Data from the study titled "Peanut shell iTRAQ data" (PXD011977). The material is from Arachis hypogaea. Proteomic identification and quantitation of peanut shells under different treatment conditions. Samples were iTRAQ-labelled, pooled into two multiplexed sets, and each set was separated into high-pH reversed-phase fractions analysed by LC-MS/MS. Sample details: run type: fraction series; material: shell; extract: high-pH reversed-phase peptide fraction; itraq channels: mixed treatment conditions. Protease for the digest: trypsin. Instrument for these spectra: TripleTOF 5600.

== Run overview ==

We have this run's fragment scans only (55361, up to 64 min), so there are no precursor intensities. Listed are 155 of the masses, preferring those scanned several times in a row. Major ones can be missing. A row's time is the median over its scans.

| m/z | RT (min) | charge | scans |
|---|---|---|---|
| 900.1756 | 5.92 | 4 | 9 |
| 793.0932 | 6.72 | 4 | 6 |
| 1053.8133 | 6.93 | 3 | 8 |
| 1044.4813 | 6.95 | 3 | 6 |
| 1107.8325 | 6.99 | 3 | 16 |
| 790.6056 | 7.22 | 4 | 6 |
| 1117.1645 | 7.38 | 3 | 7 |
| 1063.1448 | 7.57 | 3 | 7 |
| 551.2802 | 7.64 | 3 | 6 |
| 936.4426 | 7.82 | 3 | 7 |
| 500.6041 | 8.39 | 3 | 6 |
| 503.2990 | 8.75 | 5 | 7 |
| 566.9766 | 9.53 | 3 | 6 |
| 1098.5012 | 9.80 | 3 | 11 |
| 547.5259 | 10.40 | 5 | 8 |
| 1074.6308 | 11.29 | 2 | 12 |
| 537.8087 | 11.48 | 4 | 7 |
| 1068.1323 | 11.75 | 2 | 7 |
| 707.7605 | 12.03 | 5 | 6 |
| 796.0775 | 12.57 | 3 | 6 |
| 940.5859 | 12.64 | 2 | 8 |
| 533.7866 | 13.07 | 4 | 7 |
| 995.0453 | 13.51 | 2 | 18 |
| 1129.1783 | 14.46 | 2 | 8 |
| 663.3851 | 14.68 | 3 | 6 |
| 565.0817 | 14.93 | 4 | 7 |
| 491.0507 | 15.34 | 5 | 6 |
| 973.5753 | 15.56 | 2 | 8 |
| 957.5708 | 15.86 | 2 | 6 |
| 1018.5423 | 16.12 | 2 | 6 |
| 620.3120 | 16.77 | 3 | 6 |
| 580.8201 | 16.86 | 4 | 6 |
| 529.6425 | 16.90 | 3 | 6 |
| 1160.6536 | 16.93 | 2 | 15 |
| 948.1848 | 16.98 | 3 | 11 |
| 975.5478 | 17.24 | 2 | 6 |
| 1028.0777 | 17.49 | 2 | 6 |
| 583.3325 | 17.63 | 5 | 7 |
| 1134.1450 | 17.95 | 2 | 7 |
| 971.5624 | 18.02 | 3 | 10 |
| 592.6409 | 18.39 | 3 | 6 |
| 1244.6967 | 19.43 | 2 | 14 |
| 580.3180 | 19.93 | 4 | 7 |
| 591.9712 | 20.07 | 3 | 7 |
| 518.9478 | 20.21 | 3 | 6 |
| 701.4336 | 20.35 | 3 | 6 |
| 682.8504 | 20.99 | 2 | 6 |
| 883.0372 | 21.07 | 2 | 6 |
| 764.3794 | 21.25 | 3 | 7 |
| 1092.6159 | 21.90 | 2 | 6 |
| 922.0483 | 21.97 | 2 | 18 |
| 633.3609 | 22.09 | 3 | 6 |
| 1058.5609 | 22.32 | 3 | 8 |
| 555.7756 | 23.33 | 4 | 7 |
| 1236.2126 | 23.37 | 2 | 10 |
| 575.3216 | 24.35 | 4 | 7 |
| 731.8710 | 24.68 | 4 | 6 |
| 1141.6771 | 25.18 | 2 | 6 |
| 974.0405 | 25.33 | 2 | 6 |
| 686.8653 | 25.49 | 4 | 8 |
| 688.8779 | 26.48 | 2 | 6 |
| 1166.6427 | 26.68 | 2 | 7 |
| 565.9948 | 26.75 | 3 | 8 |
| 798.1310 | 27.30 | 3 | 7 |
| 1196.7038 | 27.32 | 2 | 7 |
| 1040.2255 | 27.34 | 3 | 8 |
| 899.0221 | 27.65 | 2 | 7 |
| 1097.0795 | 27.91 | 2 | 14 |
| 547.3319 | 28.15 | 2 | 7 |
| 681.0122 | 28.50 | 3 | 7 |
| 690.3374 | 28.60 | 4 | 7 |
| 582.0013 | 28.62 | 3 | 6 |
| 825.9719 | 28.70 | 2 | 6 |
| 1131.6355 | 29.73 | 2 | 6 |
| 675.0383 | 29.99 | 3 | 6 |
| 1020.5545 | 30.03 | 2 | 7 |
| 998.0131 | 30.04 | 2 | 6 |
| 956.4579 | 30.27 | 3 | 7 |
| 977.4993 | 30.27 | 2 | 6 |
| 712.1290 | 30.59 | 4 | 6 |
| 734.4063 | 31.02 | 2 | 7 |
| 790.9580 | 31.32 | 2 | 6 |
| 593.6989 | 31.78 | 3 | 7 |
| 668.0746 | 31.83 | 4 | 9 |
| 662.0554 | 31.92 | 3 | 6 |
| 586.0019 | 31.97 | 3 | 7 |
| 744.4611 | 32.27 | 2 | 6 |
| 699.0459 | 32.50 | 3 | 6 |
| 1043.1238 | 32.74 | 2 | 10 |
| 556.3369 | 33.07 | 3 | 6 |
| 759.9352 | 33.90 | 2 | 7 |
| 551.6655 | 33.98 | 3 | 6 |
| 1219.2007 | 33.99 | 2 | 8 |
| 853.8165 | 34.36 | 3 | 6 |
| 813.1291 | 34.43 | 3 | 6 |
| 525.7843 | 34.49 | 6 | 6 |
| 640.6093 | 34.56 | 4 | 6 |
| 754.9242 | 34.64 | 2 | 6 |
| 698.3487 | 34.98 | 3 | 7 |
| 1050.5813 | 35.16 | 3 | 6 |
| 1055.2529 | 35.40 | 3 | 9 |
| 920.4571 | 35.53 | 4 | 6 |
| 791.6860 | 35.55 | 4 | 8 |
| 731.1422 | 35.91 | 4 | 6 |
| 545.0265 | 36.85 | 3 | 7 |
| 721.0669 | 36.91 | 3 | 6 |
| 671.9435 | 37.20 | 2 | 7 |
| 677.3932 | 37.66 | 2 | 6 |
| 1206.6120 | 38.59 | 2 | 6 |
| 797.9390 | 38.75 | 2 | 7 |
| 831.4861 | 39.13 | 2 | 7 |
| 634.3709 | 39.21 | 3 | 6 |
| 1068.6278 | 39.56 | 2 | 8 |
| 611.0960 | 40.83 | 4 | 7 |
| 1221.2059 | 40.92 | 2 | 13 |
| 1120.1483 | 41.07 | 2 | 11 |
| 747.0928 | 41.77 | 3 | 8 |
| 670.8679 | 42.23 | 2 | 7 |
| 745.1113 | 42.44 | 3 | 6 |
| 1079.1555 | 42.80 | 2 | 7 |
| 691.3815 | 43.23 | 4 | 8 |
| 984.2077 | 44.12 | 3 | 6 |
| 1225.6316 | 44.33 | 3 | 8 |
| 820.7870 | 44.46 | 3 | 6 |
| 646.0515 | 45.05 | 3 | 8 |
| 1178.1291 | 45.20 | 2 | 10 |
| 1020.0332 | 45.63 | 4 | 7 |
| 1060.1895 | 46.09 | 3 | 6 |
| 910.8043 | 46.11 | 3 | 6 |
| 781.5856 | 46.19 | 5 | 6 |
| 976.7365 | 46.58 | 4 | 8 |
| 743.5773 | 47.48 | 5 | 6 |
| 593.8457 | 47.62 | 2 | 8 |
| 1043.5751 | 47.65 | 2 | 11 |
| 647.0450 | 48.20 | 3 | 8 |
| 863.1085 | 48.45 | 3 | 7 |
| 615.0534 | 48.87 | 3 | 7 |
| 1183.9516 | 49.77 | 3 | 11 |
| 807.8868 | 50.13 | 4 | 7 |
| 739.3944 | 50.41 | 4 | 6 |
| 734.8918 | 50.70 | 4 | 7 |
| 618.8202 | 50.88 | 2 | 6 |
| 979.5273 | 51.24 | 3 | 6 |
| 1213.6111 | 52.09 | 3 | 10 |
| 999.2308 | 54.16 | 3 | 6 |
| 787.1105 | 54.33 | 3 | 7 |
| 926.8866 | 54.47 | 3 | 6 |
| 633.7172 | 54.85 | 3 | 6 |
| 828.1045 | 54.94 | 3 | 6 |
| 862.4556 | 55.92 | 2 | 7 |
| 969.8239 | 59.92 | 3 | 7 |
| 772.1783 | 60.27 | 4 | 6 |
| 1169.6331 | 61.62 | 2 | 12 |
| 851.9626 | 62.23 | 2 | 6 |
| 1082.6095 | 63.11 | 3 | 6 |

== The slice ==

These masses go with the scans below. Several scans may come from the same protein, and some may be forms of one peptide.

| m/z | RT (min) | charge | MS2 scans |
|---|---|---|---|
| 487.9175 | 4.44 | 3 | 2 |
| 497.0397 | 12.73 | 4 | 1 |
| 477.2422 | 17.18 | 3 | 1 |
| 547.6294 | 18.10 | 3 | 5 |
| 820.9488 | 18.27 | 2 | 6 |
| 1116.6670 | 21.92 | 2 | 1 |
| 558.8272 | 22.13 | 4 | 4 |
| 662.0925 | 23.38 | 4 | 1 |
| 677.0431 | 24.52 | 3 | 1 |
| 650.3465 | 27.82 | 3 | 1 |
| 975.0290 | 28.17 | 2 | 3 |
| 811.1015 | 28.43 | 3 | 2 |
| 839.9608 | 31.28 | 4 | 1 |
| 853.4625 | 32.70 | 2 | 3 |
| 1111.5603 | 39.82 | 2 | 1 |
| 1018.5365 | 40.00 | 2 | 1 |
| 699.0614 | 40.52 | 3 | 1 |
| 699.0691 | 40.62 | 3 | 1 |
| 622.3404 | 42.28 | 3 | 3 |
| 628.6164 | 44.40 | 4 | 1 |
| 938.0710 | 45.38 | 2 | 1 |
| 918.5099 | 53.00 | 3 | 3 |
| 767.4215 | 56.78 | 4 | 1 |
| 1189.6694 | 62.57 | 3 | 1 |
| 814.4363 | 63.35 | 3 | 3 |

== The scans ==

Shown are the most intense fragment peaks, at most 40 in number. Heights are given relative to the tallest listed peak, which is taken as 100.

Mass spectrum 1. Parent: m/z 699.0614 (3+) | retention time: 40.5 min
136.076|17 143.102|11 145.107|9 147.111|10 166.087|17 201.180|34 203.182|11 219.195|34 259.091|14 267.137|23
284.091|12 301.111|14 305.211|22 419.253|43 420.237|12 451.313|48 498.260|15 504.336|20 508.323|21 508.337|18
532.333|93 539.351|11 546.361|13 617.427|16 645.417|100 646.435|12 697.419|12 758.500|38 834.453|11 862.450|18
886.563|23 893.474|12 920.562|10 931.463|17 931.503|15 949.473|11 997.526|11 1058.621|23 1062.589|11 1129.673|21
Matched peaks:
- 451.313: y1
- 508.337: y2
- 920.562: y6
- 862.450: b5
- 949.473: b6
- 508.323: y7-18^2
- 931.463: b6-18
- 834.453: a5
- 305.211: cleaved tag
Proposed peptide: [iTRAQ8plex]-TQDNVSIIIADLGK[iTRAQ8plex]
Assignment confidence: 0.90
Other candidates: -
Source protein: protein-serine/threonine phosphatase (Ahy_A07g034125, A0A445CBD6)

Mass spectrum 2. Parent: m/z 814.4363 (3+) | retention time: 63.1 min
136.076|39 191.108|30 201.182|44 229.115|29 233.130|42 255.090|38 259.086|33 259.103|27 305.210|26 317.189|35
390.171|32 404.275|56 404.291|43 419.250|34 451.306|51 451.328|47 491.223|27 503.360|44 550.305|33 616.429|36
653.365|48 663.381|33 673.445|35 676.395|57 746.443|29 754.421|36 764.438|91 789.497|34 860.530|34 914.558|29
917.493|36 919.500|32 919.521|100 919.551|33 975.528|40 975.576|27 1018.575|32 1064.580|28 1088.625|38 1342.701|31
Matched peaks:
- 676.395: y6
- 789.497: y7
- 860.530: y8
- 975.528: y9
- 1088.625: y10
- 550.305: b3
- 663.381: b4
- 764.438: b5
- 746.443: b5-18
- 136.076: imm Y
- 305.210: cleaved tag
Proposed peptide: [iTRAQ8plex]-ASSLTPYEEALDALSSLITR
Assignment confidence: 0.90
Other candidates: [iTRAQ8plex]-VVIGMDVAASEFYTSDK[iTRAQ8plex] isolated at M+1 - 0.05
More than one sequence is compatible with the scan.
Source protein: Folylpolyglutamate synthase (Ahy_B07g087795, A0A444YCZ4)

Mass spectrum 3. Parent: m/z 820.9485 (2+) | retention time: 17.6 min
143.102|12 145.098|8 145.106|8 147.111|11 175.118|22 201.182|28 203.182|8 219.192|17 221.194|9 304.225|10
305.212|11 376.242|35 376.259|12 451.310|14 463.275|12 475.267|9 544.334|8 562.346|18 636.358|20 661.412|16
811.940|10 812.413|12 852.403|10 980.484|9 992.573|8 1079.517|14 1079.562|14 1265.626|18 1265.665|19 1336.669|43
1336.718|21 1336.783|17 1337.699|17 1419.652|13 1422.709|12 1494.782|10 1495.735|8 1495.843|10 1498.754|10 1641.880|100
Matched peaks:
- 175.118: y1
- 636.358: y6
- 980.484: y9
- 1079.562: y10
- 1265.665: y12
- 463.275: b2
- 562.346: b3
- 661.412: b4
- 475.267: y4-17
- 544.334: b3-18
- 1336.669: b11-17
- 811.940: precursor-18^2
- 305.212: cleaved tag
Proposed peptide: [iTRAQ8plex]-ASVVQSEGSFGIR
Assignment confidence: 0.99
Other candidates: -
Source protein: MICOS complex subunit MIC60 (Ahy_B03g063449, A0A444ZX73)

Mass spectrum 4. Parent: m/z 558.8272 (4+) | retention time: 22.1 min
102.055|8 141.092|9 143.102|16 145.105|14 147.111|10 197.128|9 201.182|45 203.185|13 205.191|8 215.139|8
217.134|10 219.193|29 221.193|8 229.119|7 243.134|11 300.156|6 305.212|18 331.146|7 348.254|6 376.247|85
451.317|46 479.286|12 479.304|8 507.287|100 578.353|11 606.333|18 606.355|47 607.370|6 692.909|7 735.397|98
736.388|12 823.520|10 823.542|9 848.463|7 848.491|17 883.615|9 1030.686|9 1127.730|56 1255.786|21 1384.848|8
Matched peaks:
- 451.317: y1
- 883.615: y2
- 1030.686: y3
- 1127.730: y4
- 1255.786: y6
- 1384.848: y7
- 692.909: y7^2
- 376.247: b1
- 507.287: b2
- 606.355: b3
- 735.397: b4
- 848.491: b5
- 348.254: a1
- 479.286: a2
- 578.353: a3
- 215.139: internal-EL-28
- 229.119: internal-VE
- 243.134: internal-EL
- 300.156: internal-LEG
- 102.055: imm E
- 305.212: cleaved tag
Proposed peptide: [iTRAQ8plex]-AMVELEGAPFK[iTRAQ8plex]K[iTRAQ8plex]
Assignment confidence: 0.99
Other candidates: -
Source protein: Pyrophosphate--fructose 6-phosphate 1-phosphotransferase subunit beta (PFP-BETA, A0A445EL27)

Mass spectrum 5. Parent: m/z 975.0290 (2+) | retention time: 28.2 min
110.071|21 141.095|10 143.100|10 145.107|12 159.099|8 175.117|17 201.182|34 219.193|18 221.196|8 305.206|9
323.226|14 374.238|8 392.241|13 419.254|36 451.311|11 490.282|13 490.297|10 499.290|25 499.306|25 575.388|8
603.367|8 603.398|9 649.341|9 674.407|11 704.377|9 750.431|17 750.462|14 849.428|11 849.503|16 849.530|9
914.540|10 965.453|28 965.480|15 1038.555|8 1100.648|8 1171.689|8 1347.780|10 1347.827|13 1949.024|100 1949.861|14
Matched peaks:
- 175.117: y1
- 914.540: y10
- 392.241: b1
- 649.341: b3
- 849.428: b5
- 1949.024: precursor
Proposed peptide: [iTRAQ8plex]-SQEEAWAAGGSGILLR
Assignment confidence: 0.90
Other candidates: -
Source protein: Photosynthesis system II assembly factor Ycf48/Hcf136-like domain-containing protein (Ahy_B03g067815, A0A445A7Z3)

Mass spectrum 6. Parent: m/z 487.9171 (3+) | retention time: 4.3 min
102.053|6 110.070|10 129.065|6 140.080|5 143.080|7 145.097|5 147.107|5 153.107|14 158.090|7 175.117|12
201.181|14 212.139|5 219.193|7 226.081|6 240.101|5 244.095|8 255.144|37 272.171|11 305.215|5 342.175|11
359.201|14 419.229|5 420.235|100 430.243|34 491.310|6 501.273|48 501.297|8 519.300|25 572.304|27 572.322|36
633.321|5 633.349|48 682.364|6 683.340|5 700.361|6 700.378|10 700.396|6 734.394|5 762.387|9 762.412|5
Matched peaks:
- 175.117: y1
- 272.171: y2
- 359.201: y3
- 430.243: y4
- 501.273: y5
- 572.322: y6
- 700.378: y7
- 420.235: b1
- 519.300: b2
- 633.349: b3
- 762.387: b4
- 158.090: y1-17
- 255.144: y2-17
- 342.175: y3-17
- 682.364: y7-18
- 683.340: y7-17
- 501.297: b2-18
- 491.310: a2
- 734.394: a4
- 143.080: internal-AA
- 102.053: imm E
Proposed peptide: [iTRAQ8plex]-DVNEQAAASPR
Assignment confidence: 0.99
Other candidates: -
Source protein: Protein TRIGALACTOSYLDIACYLGLYCEROL 4 (Ahy_B09g095966, A0A444XHJ4)

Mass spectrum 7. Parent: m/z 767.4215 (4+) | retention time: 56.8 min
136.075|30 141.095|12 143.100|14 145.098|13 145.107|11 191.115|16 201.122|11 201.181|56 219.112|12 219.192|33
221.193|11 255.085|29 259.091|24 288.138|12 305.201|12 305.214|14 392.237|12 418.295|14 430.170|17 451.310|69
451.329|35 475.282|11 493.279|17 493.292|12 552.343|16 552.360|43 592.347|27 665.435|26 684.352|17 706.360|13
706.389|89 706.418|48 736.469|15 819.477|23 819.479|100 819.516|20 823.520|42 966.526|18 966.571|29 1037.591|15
Matched peaks:
- 451.310: y1
- 552.360: y2
- 823.520: y5
- 493.292: b2
- 819.479: b5
- 966.571: b6
- 1037.591: b7
- 475.282: b2-18
- 305.214: cleaved tag
Proposed peptide: [iTRAQ8plex]-STVNLFASNEVAFNNAFISAITK[iTRAQ8plex]
Assignment confidence: 0.90
Other candidates: -
Source protein: Peroxidase (Ahy_B01g055054, A0A445AUY4)

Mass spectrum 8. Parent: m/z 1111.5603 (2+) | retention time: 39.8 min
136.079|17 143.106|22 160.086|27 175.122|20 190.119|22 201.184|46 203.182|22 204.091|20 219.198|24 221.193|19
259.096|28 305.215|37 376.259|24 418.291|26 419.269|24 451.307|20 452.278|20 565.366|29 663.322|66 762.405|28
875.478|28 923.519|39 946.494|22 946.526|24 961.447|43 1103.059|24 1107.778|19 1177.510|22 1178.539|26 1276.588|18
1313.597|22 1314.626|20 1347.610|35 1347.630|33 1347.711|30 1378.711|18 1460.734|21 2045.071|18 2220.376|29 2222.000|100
Matched peaks:
- 175.122: y1
- 961.447: y7
- 1177.510: y9
- 1276.588: y10
- 1347.630: y11
- 1460.734: y12
- 663.322: b3
- 762.405: b4
- 875.478: b5
- 946.526: b6
- 1103.059: precursor-17^2
- 305.215: cleaved tag
Proposed peptide: [iTRAQ8plex]-NEDVIAVSEYFGQYQR
Assignment confidence: 0.90
Other candidates: -
Source protein: Uncharacterized protein (Ahy_B01g055370, A0A445AW04)

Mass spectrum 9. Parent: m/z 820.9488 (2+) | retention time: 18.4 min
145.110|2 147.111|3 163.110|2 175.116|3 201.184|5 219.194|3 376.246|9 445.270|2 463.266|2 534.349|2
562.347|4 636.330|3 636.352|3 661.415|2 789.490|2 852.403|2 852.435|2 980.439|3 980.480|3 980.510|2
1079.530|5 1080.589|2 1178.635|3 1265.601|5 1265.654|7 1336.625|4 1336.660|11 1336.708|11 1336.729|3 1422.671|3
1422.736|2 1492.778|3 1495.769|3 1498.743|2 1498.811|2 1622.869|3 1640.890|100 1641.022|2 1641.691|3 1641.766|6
Same precursor as scan 3. Shared peaks include scan 3's b3, b4, y1, y6, y9 and y12.
Matched peaks:
- 175.116: y1
- 636.352: y6
- 852.435: y8
- 980.480: y9
- 1079.530: y10
- 1178.635: y11
- 1265.654: y12
- 376.246: b1
- 562.347: b3
- 661.415: b4
- 789.490: b5
- 445.270: b2-18
- 1336.660: b11-17
- 534.349: a3
- 1640.890: precursor
Proposed peptide: [iTRAQ8plex]-ASVVQSEGSFGIR
Assignment confidence: 0.99
Other candidates: -
Source protein: MICOS complex subunit MIC60 (Ahy_B03g063449, A0A444ZX73)

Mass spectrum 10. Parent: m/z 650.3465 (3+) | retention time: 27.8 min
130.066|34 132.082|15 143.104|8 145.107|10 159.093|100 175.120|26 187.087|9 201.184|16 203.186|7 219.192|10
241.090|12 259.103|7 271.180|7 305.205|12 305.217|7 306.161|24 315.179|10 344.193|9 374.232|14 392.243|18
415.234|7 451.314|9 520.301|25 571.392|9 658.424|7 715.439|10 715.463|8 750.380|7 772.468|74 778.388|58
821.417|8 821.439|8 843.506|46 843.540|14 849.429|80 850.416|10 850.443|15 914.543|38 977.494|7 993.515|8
The same neutral mass as scan 5, in a different charge state and at about the same time. Recurring here: that scan's b1, b5, y1 and y10.
Matched peaks:
- 175.120: y1
- 571.392: y5
- 658.424: y6
- 715.439: y7
- 772.468: y8
- 843.506: y9
- 914.543: y10
- 392.243: b1
- 520.301: b2
- 778.388: b4
- 849.429: b5
- 271.180: y2-17
- 259.103: internal-GGSG
- 159.093: imm W
Proposed peptide: [iTRAQ8plex]-SQEEAWAAGGSGILLR
Assignment confidence: 0.99
Other candidates: -
Source protein: Photosynthesis system II assembly factor Ycf48/Hcf136-like domain-containing protein (Ahy_B03g067815, A0A445A7Z3)

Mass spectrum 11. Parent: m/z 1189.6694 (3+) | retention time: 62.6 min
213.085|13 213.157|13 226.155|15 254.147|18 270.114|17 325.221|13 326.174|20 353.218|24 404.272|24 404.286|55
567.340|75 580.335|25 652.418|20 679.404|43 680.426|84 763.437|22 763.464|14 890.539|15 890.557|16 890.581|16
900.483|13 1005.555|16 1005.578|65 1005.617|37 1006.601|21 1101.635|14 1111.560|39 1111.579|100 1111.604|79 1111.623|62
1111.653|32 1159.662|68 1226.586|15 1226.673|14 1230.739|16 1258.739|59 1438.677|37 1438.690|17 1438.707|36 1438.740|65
Matched peaks:
- 763.437: y7
- 1111.604: y10
- 1438.707: y13
- 404.286: b1
- 567.340: b2
- 680.426: b3
- 890.557: b5
- 1005.578: b6
- 1159.662: b8
- 1258.739: b9
- 1230.739: a9
- 213.085: internal-DP
- 254.147: internal-PGV
- 353.218: internal-PGVV
Proposed peptide: [iTRAQ8plex]-VYLPIDPGVVLLDIAFVPDDPNHGFLLGTR
Assignment confidence: 0.90
Other candidates: -
Source protein: Photosynthesis system II assembly factor Ycf48/Hcf136-like domain-containing protein (Ahy_B03g067815, A0A445A7Z3)

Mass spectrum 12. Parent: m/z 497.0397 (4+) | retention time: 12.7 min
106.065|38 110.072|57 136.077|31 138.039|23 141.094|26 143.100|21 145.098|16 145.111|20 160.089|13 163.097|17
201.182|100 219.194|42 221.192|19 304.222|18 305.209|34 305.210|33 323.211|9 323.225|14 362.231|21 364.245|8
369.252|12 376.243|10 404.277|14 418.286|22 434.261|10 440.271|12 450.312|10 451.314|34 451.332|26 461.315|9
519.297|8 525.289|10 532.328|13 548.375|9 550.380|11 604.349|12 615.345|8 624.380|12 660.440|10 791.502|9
Matched peaks: no assignments
Proposed peptide: no reliable match

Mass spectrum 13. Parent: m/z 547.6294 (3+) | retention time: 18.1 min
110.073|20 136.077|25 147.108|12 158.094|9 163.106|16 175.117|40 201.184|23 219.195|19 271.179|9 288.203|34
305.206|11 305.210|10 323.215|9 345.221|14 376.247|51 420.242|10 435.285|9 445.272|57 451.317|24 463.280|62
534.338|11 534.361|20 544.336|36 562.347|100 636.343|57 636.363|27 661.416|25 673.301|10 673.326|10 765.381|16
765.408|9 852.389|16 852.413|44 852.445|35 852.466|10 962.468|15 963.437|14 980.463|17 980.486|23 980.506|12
Same neutral mass as scan 3, at another charge. Recurring here: scan 3's b2, b3, b4, y1, y6 and y9.
Matched peaks:
- 175.117: y1
- 288.203: y2
- 345.221: y3
- 636.343: y6
- 765.381: y7
- 852.413: y8
- 980.486: y9
- 376.247: b1
- 463.280: b2
- 562.347: b3
- 661.416: b4
- 158.094: y1-17
- 271.179: y2-17
- 962.468: y9-18
- 963.437: y9-17
- 445.272: b2-18
- 544.336: b3-18
- 435.285: a2
- 534.361: a3
- 305.210: cleaved tag
Proposed peptide: [iTRAQ8plex]-ASVVQSEGSFGIR
Assignment confidence: 0.99
Other candidates: -
Source protein: MICOS complex subunit MIC60 (Ahy_B03g063449, A0A444ZX73)

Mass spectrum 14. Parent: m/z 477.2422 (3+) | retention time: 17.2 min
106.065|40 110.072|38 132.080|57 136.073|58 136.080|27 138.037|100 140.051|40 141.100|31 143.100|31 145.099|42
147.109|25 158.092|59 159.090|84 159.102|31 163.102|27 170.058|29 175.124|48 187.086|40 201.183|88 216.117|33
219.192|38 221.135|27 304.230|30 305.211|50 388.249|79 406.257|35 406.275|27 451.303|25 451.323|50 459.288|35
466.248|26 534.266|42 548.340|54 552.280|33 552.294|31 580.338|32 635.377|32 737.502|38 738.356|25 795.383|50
Matched peaks:
- 552.280: y4
- 738.356: y5
- 795.383: y6
- 406.257: b1
- 548.340: b3
- 635.377: b4
- 158.092: y1-17
- 534.266: y4-18
- 459.288: b2-18
- 159.090: imm W
Proposed peptide: [iTRAQ8plex]-TAASGWETFR
Assignment confidence: 0.80
Other candidates: -
Source protein: Uncharacterized protein (Ahy_A07g036323, A0A445CFV6), if the peptide is right

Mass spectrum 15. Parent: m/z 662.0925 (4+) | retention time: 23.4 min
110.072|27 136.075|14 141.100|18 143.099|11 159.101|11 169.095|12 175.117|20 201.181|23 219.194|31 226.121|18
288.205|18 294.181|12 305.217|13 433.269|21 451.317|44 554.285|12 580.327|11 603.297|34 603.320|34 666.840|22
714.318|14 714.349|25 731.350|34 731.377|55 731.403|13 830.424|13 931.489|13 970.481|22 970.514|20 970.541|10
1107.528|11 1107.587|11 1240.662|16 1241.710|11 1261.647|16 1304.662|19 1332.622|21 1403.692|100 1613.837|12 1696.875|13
Matched peaks:
- 175.117: y1
- 288.205: y2
- 603.320: y5
- 731.377: y6
- 830.424: y7
- 931.489: y8
- 433.269: b1
- 970.481: b5
- 554.285: b6^2
- 1261.647: b8
- 666.840: b9^2
- 1403.692: b10
- 1613.837: b12
- 714.349: y6-17
- 1696.875: b13-18
- 226.121: internal-PGA
- 110.072: imm H
- 305.217: cleaved tag
Proposed peptide: [iTRAQ8plex]-QFFQDHPGAAPITTVQGEELR
Assignment confidence: 0.99
Other candidates: -
Source protein: Rac-like GTP-binding protein (Ahy_A03g016418, A0A445E378)

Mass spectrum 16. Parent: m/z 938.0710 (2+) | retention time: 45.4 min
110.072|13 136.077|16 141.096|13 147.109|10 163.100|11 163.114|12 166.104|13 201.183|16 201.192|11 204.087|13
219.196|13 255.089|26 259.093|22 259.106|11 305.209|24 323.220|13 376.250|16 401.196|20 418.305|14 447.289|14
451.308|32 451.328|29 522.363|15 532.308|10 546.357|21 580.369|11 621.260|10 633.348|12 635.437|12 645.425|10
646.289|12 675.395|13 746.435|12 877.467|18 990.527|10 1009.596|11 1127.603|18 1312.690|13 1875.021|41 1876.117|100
Matched peaks:
- 522.363: y2
- 635.437: y3
- 376.250: b1
- 447.289: b2
- 546.357: b3
- 675.395: b4
- 746.435: b5
- 877.467: b6
- 1127.603: b8
- 110.072: imm H
Proposed peptide: [iTRAQ8plex]-AAVEAMIHILAK[iTRAQ8plex]
Assignment confidence: 0.99
Other candidates: -
Source protein: Ketoreductase domain-containing protein (Ahy_A06g029270, A0A445CT02)

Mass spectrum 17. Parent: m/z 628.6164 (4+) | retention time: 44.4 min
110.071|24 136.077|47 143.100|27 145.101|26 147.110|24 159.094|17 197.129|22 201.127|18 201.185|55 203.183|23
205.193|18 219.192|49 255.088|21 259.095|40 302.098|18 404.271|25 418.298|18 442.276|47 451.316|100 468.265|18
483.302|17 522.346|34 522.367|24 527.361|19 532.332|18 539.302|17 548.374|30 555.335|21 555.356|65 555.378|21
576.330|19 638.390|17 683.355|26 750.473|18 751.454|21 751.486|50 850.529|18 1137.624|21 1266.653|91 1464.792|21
Matched peaks:
- 451.316: y1
- 522.346: y2
- 750.473: y4
- 442.276: b1
- 555.356: b2
- 751.486: b4
- 850.529: b5
- 1137.624: b8
- 1266.653: b9
- 1464.792: b11
- 527.361: a2
- 197.129: internal-PV
- 302.098: internal-N[Deamidated]GE
- 110.071: imm H
Proposed peptide: [iTRAQ8plex]-HLPVVDN[Deamidated]GEVVAILDIAK[iTRAQ8plex]
Assignment confidence: 0.95
Other candidates: -
Source protein: CBS domain-containing protein (Ahy_B08g089016, A0A444XWK4)

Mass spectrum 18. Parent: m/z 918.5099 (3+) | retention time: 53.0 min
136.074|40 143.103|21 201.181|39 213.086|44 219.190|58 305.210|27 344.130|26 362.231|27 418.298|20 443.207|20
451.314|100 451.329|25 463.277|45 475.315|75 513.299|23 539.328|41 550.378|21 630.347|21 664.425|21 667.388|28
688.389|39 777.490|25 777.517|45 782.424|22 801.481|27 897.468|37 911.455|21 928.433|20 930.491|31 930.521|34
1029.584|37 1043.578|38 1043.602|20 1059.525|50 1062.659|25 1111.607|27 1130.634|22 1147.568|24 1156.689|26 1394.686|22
Matched peaks:
- 451.314: y1
- 667.388: y3
- 911.455: y5
- 362.231: b1
- 475.315: b2
- 1043.602: b7
- 1156.689: b8
- 305.210: cleaved tag
Proposed peptide: [iTRAQ8plex]-GLPIQTEIASLQSSLEDTDK[iTRAQ8plex]
Assignment confidence: 0.90
Other candidates: -
Source protein: MICOS complex subunit MIC60 (Ahy_B03g063449, A0A444ZX73)
Likely interfering peptide: [iTRAQ8plex]-GTPQIEVTFEVDANGILNVK[iTRAQ8plex], charge 3, m/z 918.18; its peaks: b2 463.277, y3 664.425, b4 688.389, b7 1029.584, b8 1130.634

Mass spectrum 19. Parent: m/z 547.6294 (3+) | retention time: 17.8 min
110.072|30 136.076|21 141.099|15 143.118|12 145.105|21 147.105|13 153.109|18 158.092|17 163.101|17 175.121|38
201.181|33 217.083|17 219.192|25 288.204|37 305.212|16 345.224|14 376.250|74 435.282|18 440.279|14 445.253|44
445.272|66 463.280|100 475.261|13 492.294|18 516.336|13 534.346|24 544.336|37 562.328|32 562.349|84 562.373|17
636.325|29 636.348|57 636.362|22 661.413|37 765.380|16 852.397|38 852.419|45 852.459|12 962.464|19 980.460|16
The same precursor as scan 13 and at about the same time. Recurring here: scan 13's b3, b4, y1, y2, y3, y6, y7 and y8.
Matched peaks:
- 175.121: y1
- 288.204: y2
- 345.224: y3
- 492.294: y4
- 636.348: y6
- 765.380: y7
- 852.419: y8
- 980.460: y9
- 376.250: b1
- 463.280: b2
- 562.349: b3
- 661.413: b4
- 158.092: y1-17
- 475.261: y4-17
- 962.464: y9-18
- 445.272: b2-18
- 544.336: b3-18
- 435.282: a2
- 534.346: a3
- 217.083: internal-SE
- 305.212: cleaved tag
Proposed peptide: [iTRAQ8plex]-ASVVQSEGSFGIR
Assignment confidence: 0.99
Other candidates: -
Source protein: MICOS complex subunit MIC60 (Ahy_B03g063449, A0A444ZX73)

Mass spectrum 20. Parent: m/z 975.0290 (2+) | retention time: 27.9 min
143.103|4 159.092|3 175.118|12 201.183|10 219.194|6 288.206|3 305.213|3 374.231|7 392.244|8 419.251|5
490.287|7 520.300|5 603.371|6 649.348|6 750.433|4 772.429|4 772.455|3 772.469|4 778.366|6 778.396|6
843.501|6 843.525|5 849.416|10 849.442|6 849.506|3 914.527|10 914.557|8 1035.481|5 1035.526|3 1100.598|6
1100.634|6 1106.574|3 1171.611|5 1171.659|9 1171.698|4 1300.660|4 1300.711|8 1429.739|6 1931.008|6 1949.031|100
Same precursor as scan 5 and at about the same time. Recurring here: scan 5's b1, b3, b5, y1 and y10.
Matched peaks:
- 175.118: y1
- 288.206: y2
- 772.469: y8
- 843.501: y9
- 914.527: y10
- 1100.634: y11
- 1171.659: y12
- 1300.711: y13
- 1429.739: y14
- 392.244: b1
- 520.300: b2
- 649.348: b3
- 778.396: b4
- 849.416: b5
- 1949.031: precursor
- 159.092: imm W
- 305.213: cleaved tag
Proposed peptide: [iTRAQ8plex]-SQEEAWAAGGSGILLR
Assignment confidence: 0.99
Other candidates: -
Source protein: Photosynthesis system II assembly factor Ycf48/Hcf136-like domain-containing protein (Ahy_B03g067815, A0A445A7Z3)

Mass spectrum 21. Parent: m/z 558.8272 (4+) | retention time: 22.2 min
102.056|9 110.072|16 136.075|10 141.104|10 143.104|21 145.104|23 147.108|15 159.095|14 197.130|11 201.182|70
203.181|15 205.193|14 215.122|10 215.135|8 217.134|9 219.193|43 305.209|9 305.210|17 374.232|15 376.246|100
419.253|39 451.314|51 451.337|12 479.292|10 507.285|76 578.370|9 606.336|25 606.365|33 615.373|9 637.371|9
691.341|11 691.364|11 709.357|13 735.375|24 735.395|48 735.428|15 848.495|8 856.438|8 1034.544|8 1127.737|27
Same precursor as scan 4 and at about the same time. Shared peaks include scan 4's b1, b2, b3, b4, b5, y1 and y4.
Matched peaks:
- 451.314: y1
- 1127.737: y4
- 376.246: b1
- 507.285: b2
- 606.365: b3
- 735.395: b4
- 848.495: b5
- 1034.544: b7
- 479.292: a2
- 578.370: a3
- 305.210: cleaved tag
Proposed peptide: [iTRAQ8plex]-AMVELEGAPFK[iTRAQ8plex]K[iTRAQ8plex]
Assignment confidence: 0.99
Other candidates: -
Source protein: Pyrophosphate--fructose 6-phosphate 1-phosphotransferase subunit beta (PFP-BETA, A0A445EL27)

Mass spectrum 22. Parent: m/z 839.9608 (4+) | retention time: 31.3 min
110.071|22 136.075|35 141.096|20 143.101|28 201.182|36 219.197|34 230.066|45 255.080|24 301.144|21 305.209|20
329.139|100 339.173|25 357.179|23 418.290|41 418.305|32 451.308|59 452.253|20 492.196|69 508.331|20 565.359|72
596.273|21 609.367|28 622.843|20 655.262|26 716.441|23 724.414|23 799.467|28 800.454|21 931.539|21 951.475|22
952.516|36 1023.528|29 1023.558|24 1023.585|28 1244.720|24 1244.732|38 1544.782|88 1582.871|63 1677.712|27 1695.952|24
Matched peaks:
- 451.308: y1
- 716.441: y3
- 931.539: y5
- 1544.782: y12
- 418.290: b1
- 565.359: b2
- 799.467: b4
- 1244.720: b8
- 622.843: b8^2
- 1582.871: b12-18
- 1695.952: b13-18
- 110.071: imm H
- 305.209: cleaved tag
Proposed peptide: [iTRAQ8plex]-LFPHLFGQPSATLVPGGSDTVQSHQK[iTRAQ8plex]
Assignment confidence: 0.90
Other candidates: -
Source protein: Pyrophosphate--fructose 6-phosphate 1-phosphotransferase subunit beta (PFP-BETA, A0A445EL27)

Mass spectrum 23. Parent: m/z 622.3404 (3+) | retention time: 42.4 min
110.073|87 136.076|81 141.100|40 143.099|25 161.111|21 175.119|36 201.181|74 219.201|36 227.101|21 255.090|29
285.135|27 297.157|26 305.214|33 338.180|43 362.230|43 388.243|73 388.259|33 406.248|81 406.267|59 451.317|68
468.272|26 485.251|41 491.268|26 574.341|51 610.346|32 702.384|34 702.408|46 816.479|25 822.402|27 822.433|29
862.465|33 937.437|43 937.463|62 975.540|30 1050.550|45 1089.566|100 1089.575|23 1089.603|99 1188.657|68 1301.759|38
Matched peaks:
- 175.119: y1
- 338.180: y2
- 485.251: y3
- 822.433: y6
- 937.463: y7
- 1050.550: y8
- 406.267: b1
- 574.341: b3
- 702.408: b4
- 297.157: internal-PAQ
- 110.073: imm H
- 136.076: imm Y
- 305.214: cleaved tag
Proposed peptide: [iTRAQ8plex]-TPAQLLDSLHFYR
Assignment confidence: 0.99
Other candidates: -
Source protein: Chalcone-flavonone isomerase family protein (CHI-II, A0A0B5HBM1)

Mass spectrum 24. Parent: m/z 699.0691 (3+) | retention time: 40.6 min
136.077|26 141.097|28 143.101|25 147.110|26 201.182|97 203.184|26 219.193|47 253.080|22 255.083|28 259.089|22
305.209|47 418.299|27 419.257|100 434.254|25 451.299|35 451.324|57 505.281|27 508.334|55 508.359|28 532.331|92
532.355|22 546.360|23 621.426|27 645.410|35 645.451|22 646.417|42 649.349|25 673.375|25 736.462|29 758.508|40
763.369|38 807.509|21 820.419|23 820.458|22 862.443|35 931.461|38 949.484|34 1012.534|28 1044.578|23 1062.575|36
The same precursor as scan 1 and at about the same time. Recurring here: that scan's b5, b6, y1 and y2.
Matched peaks:
- 451.324: y1
- 508.334: y2
- 621.426: y3
- 736.462: y4
- 649.349: b3
- 862.443: b5
- 949.484: b6
- 1062.575: b7
- 931.461: b6-18
- 1044.578: b7-18
Proposed peptide: [iTRAQ8plex]-TQDNVSIIIADLGK[iTRAQ8plex]
Assignment confidence: 0.99
Other candidates: -
Source protein: protein-serine/threonine phosphatase (Ahy_A07g034125, A0A445CBD6)

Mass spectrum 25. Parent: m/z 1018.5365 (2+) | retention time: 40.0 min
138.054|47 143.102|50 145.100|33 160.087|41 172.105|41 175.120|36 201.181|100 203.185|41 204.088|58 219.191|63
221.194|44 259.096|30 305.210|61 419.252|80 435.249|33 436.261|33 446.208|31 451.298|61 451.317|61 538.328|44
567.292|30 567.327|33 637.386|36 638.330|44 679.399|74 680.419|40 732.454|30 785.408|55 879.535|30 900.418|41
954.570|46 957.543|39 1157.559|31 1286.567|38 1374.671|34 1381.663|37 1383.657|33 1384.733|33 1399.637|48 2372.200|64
Matched peaks:
- 451.317: y1
- 637.386: y2
- 879.535: y4
- 436.261: b1
- 567.292: b2
- 638.330: b3
- 785.408: b4
- 900.418: b5
- 1286.567: b8
- 1399.637: b9
- 1381.663: b9-18
- 305.210: cleaved tag
Proposed peptide: [iTRAQ8plex]-MMAFDQEELWK[iTRAQ8plex]
Assignment confidence: 0.99
Other candidates: -
Source protein: Uncharacterized protein (Ahy_B01g055370, A0A445AW04)

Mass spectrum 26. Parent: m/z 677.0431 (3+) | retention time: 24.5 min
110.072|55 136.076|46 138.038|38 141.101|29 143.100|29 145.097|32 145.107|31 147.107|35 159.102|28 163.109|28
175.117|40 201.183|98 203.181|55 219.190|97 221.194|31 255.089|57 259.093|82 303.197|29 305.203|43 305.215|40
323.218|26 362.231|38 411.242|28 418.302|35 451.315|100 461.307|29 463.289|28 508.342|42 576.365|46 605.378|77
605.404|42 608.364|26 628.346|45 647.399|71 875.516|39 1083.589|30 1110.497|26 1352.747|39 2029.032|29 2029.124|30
Matched peaks:
- 175.117: y1
- 628.346: y6
- 1083.589: y11
- 463.289: b2
- 576.365: b3
- 647.399: b4
- 875.516: b6
- 411.242: y4-17
- 2029.124: precursor
- 305.215: cleaved tag
Proposed peptide: [iTRAQ8plex]-SAIAIDAPSSLAEAPGVR
Assignment confidence: 0.90
Other candidates: -
Source protein: protein-serine/threonine phosphatase (Ahy_A07g034125, A0A445CBD6)

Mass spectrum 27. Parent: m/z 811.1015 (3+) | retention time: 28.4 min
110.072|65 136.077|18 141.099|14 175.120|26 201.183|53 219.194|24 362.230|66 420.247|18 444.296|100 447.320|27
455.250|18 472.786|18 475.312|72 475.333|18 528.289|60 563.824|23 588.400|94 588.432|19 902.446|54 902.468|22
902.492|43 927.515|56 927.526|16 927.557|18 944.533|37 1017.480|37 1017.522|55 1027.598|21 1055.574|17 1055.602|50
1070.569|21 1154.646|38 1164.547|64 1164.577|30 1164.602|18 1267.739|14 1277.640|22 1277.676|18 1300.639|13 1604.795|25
Matched peaks:
- 175.120: y1
- 444.296: y4
- 902.468: y9
- 1017.480: y10
- 1164.577: y11
- 1277.640: y12
- 362.230: b1
- 475.312: b2
- 588.400: b3
- 927.515: b6
- 1055.574: b7
- 528.289: b7^2
- 1154.646: b8
- 1267.739: b9
- 455.250: b6-18^2
- 1070.569: b18-18^2
- 447.320: a2
- 110.072: imm H
Proposed peptide: [iTRAQ8plex]-GLLHSDQVLFN[Deamidated]GGTQDGLVR
Assignment confidence: 0.98
Other candidates: -
Source protein: Peroxidase (Ahy_A08g039956, A0A445BYE3)

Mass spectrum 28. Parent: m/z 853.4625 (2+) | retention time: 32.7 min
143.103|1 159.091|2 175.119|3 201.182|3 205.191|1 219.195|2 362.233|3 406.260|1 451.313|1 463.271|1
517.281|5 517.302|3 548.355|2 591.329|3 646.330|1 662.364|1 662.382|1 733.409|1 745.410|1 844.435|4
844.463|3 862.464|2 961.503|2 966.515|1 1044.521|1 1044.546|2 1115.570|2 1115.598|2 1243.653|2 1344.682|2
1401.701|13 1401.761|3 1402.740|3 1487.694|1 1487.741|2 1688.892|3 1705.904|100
Matched peaks:
- 175.119: y1
- 517.281: y4
- 646.330: y5
- 745.410: y6
- 844.463: y7
- 1044.546: y9
- 1115.598: y10
- 1243.653: y11
- 1344.682: y12
- 362.233: b1
- 591.329: b3
- 662.382: b4
- 733.409: b5
- 862.464: b6
- 844.435: b6-18
- 1705.904: precursor
- 159.091: imm W
Proposed peptide: [iTRAQ8plex]-GTQAAEVVEGWVR
Assignment confidence: 0.99
Other candidates: -
Source protein: MICOS complex subunit MIC60 (Ahy_B03g063449, A0A444ZX73)

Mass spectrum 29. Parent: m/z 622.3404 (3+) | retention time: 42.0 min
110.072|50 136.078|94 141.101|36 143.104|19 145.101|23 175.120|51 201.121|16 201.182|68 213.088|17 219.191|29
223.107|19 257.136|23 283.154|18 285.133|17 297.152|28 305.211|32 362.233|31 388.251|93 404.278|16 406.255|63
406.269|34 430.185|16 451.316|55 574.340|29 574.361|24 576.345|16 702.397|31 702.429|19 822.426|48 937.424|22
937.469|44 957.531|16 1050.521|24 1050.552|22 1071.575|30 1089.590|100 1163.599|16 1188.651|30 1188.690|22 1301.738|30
Same precursor as scan 23 and at about the same time. Shared peaks include scan 23's b3, b4, y1, y6, y7 and y8.
Matched peaks:
- 175.120: y1
- 822.426: y6
- 937.469: y7
- 1050.552: y8
- 1163.599: y9
- 406.255: b1
- 574.340: b3
- 702.397: b4
- 297.152: internal-PAQ
- 110.072: imm H
- 136.078: imm Y
- 305.211: cleaved tag
Proposed peptide: [iTRAQ8plex]-TPAQLLDSLHFYR
Assignment confidence: 0.99
Other candidates: -
Source protein: Chalcone-flavonone isomerase family protein (CHI-II, A0A0B5HBM1)

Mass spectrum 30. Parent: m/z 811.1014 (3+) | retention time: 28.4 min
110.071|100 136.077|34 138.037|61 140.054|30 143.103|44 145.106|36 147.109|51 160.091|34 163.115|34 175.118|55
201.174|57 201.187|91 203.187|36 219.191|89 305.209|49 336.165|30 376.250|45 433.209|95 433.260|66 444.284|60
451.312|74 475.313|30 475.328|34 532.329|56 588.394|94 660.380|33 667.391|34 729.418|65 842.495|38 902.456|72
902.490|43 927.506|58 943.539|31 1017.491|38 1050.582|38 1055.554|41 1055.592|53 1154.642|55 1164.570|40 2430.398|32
The same precursor as scan 27 and at about the same time. Shared peaks include scan 27's b6, b7, b8, y1, y4, y9, y10 and y11.
Matched peaks:
- 175.118: y1
- 444.284: y4
- 902.456: y9
- 1017.491: y10
- 1164.570: y11
- 475.313: b2
- 588.394: b3
- 927.506: b6
- 1055.592: b7
- 1154.642: b8
- 110.071: imm H
- 305.209: cleaved tag
Proposed peptide: [iTRAQ8plex]-GLLHSDQVLFN[Deamidated]GGTQDGLVR
Assignment confidence: 0.99
Other candidates: -
Source protein: Peroxidase (Ahy_A08g039956, A0A445BYE3)

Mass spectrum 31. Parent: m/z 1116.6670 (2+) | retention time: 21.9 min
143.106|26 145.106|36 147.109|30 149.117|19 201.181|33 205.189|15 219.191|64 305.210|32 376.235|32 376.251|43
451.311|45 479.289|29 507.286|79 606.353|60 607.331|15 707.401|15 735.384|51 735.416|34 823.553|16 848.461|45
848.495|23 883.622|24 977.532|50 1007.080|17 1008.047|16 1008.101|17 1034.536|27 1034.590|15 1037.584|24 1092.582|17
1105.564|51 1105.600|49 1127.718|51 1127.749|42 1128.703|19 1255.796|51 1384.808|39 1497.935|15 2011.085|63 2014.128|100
Same neutral mass as scan 4, in a different charge state and at about the same time. Recurring here: scan 4's b1, b2, b3, b5, y1, y2, y4 and y6.
Matched peaks:
- 451.311: y1
- 883.622: y2
- 1127.749: y4
- 1255.796: y6
- 1497.935: y8
- 376.251: b1
- 507.286: b2
- 606.353: b3
- 735.416: b4
- 848.495: b5
- 977.532: b6
- 1034.536: b7
- 1105.600: b8
- 479.289: a2
Proposed peptide: [iTRAQ8plex]-AMVELEGAPFK[iTRAQ8plex]K[iTRAQ8plex]
Assignment confidence: 0.99
Other candidates: -
Source protein: Pyrophosphate--fructose 6-phosphate 1-phosphotransferase subunit beta (PFP-BETA, A0A445EL27)

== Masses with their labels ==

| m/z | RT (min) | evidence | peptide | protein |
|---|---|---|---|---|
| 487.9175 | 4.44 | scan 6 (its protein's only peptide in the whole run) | [iTRAQ8plex]-DVNEQAAASPR | Protein TRIGALACTOSYLDIACYLGLYCEROL 4 (A0A444XHJ4) (rests on one peptide) |
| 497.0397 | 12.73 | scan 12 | unknown | - |
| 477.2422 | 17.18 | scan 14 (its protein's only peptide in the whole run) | [iTRAQ8plex]-TAASGWETFR (uncertain) | Uncharacterized protein (A0A445CFV6), if the peptide is right (rests on one peptide) |
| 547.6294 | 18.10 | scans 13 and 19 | [iTRAQ8plex]-ASVVQSEGSFGIR | MICOS complex subunit MIC60 (A0A444ZX73) |
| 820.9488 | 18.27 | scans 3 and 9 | [iTRAQ8plex]-ASVVQSEGSFGIR | MICOS complex subunit MIC60 (A0A444ZX73) |
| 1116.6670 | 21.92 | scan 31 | [iTRAQ8plex]-AMVELEGAPFK[iTRAQ8plex]K[iTRAQ8plex] | PFP-BETA |
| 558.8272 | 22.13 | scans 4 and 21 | [iTRAQ8plex]-AMVELEGAPFK[iTRAQ8plex]K[iTRAQ8plex] | PFP-BETA |
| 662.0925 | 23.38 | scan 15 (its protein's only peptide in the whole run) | [iTRAQ8plex]-QFFQDHPGAAPITTVQGEELR | Rac-like GTP-binding protein (A0A445E378) (rests on one peptide) |
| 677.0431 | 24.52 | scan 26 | [iTRAQ8plex]-SAIAIDAPSSLAEAPGVR | protein-serine/threonine phosphatase (A0A445CBD6) |
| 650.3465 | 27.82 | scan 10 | [iTRAQ8plex]-SQEEAWAAGGSGILLR | Photosynthesis system II assembly factor Ycf48/Hcf136-like domain-containing protein (A0A445A7Z3) |
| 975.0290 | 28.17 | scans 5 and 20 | [iTRAQ8plex]-SQEEAWAAGGSGILLR | Photosynthesis system II assembly factor Ycf48/Hcf136-like domain-containing protein (A0A445A7Z3) |
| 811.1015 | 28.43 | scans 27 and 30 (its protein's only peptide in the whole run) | [iTRAQ8plex]-GLLHSDQVLFN[Deamidated]GGTQDGLVR | Peroxidase (A0A445BYE3) (rests on one peptide) |
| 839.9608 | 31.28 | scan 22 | [iTRAQ8plex]-LFPHLFGQPSATLVPGGSDTVQSHQK[iTRAQ8plex] | PFP-BETA |
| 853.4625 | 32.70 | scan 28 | [iTRAQ8plex]-GTQAAEVVEGWVR | MICOS complex subunit MIC60 (A0A444ZX73) |
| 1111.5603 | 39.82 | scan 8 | [iTRAQ8plex]-NEDVIAVSEYFGQYQR | Uncharacterized protein (A0A445AW04) |
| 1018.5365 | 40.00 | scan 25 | [iTRAQ8plex]-MMAFDQEELWK[iTRAQ8plex] | Uncharacterized protein (A0A445AW04) |
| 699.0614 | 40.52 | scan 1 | [iTRAQ8plex]-TQDNVSIIIADLGK[iTRAQ8plex] | protein-serine/threonine phosphatase (A0A445CBD6) |
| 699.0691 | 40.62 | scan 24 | [iTRAQ8plex]-TQDNVSIIIADLGK[iTRAQ8plex] | protein-serine/threonine phosphatase (A0A445CBD6) |
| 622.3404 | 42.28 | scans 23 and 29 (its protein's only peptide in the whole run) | [iTRAQ8plex]-TPAQLLDSLHFYR | CHI-II (rests on one peptide) |
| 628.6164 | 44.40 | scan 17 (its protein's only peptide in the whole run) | [iTRAQ8plex]-HLPVVDN[Deamidated]GEVVAILDIAK[iTRAQ8plex] | CBS domain-containing protein (A0A444XWK4) (rests on one peptide) |
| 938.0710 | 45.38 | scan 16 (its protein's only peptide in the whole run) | [iTRAQ8plex]-AAVEAMIHILAK[iTRAQ8plex] | Ketoreductase domain-containing protein (A0A445CT02) (rests on one peptide) |
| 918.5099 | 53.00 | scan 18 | [iTRAQ8plex]-GLPIQTEIASLQSSLEDTDK[iTRAQ8plex] | MICOS complex subunit MIC60 (A0A444ZX73) |
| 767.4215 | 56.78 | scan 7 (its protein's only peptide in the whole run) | [iTRAQ8plex]-STVNLFASNEVAFNNAFISAITK[iTRAQ8plex] | Peroxidase (A0A445AUY4) (rests on one peptide) |
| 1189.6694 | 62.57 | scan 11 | [iTRAQ8plex]-VYLPIDPGVVLLDIAFVPDDPNHGFLLGTR | Photosynthesis system II assembly factor Ycf48/Hcf136-like domain-containing protein (A0A445A7Z3) |
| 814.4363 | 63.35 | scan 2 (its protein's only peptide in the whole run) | [iTRAQ8plex]-ASSLTPYEEALDALSSLITR | Folylpolyglutamate synthase (A0A444YCZ4) (rests on one peptide) |

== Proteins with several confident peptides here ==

- Scans 1, 24 and 26: 2 peptides of protein-serine/threonine phosphatase (Ahy_A07g034125, A0A445CBD6). These scans cover residues 48-65 and 338-351 of its 390 residues.
- Scans 3, 9, 13, 18, 19 and 28: 3 peptides of MICOS complex subunit MIC60 (Ahy_B03g063449, A0A444ZX73). These scans cover residues 197-209, 451-470 and 603-615 of its 640 residues.
- Scans 4, 21, 22 and 31: 2 peptides of Pyrophosphate--fructose 6-phosphate 1-phosphotransferase subunit beta (PFP-BETA, A0A445EL27). These scans cover residues 71-96 and 515-526 of its 568 residues.
- Scans 5, 10, 11 and 20: 2 peptides of Photosynthesis system II assembly factor Ycf48/Hcf136-like domain-containing protein (Ahy_B03g067815, A0A445A7Z3). These scans cover residues 101-130 and 355-370 of its 416 residues.
- Scans 8 and 25: 2 peptides of Uncharacterized protein (Ahy_B01g055370, A0A445AW04). These scans cover residues 1074-1084 and 1300-1315 of its 1329 residues.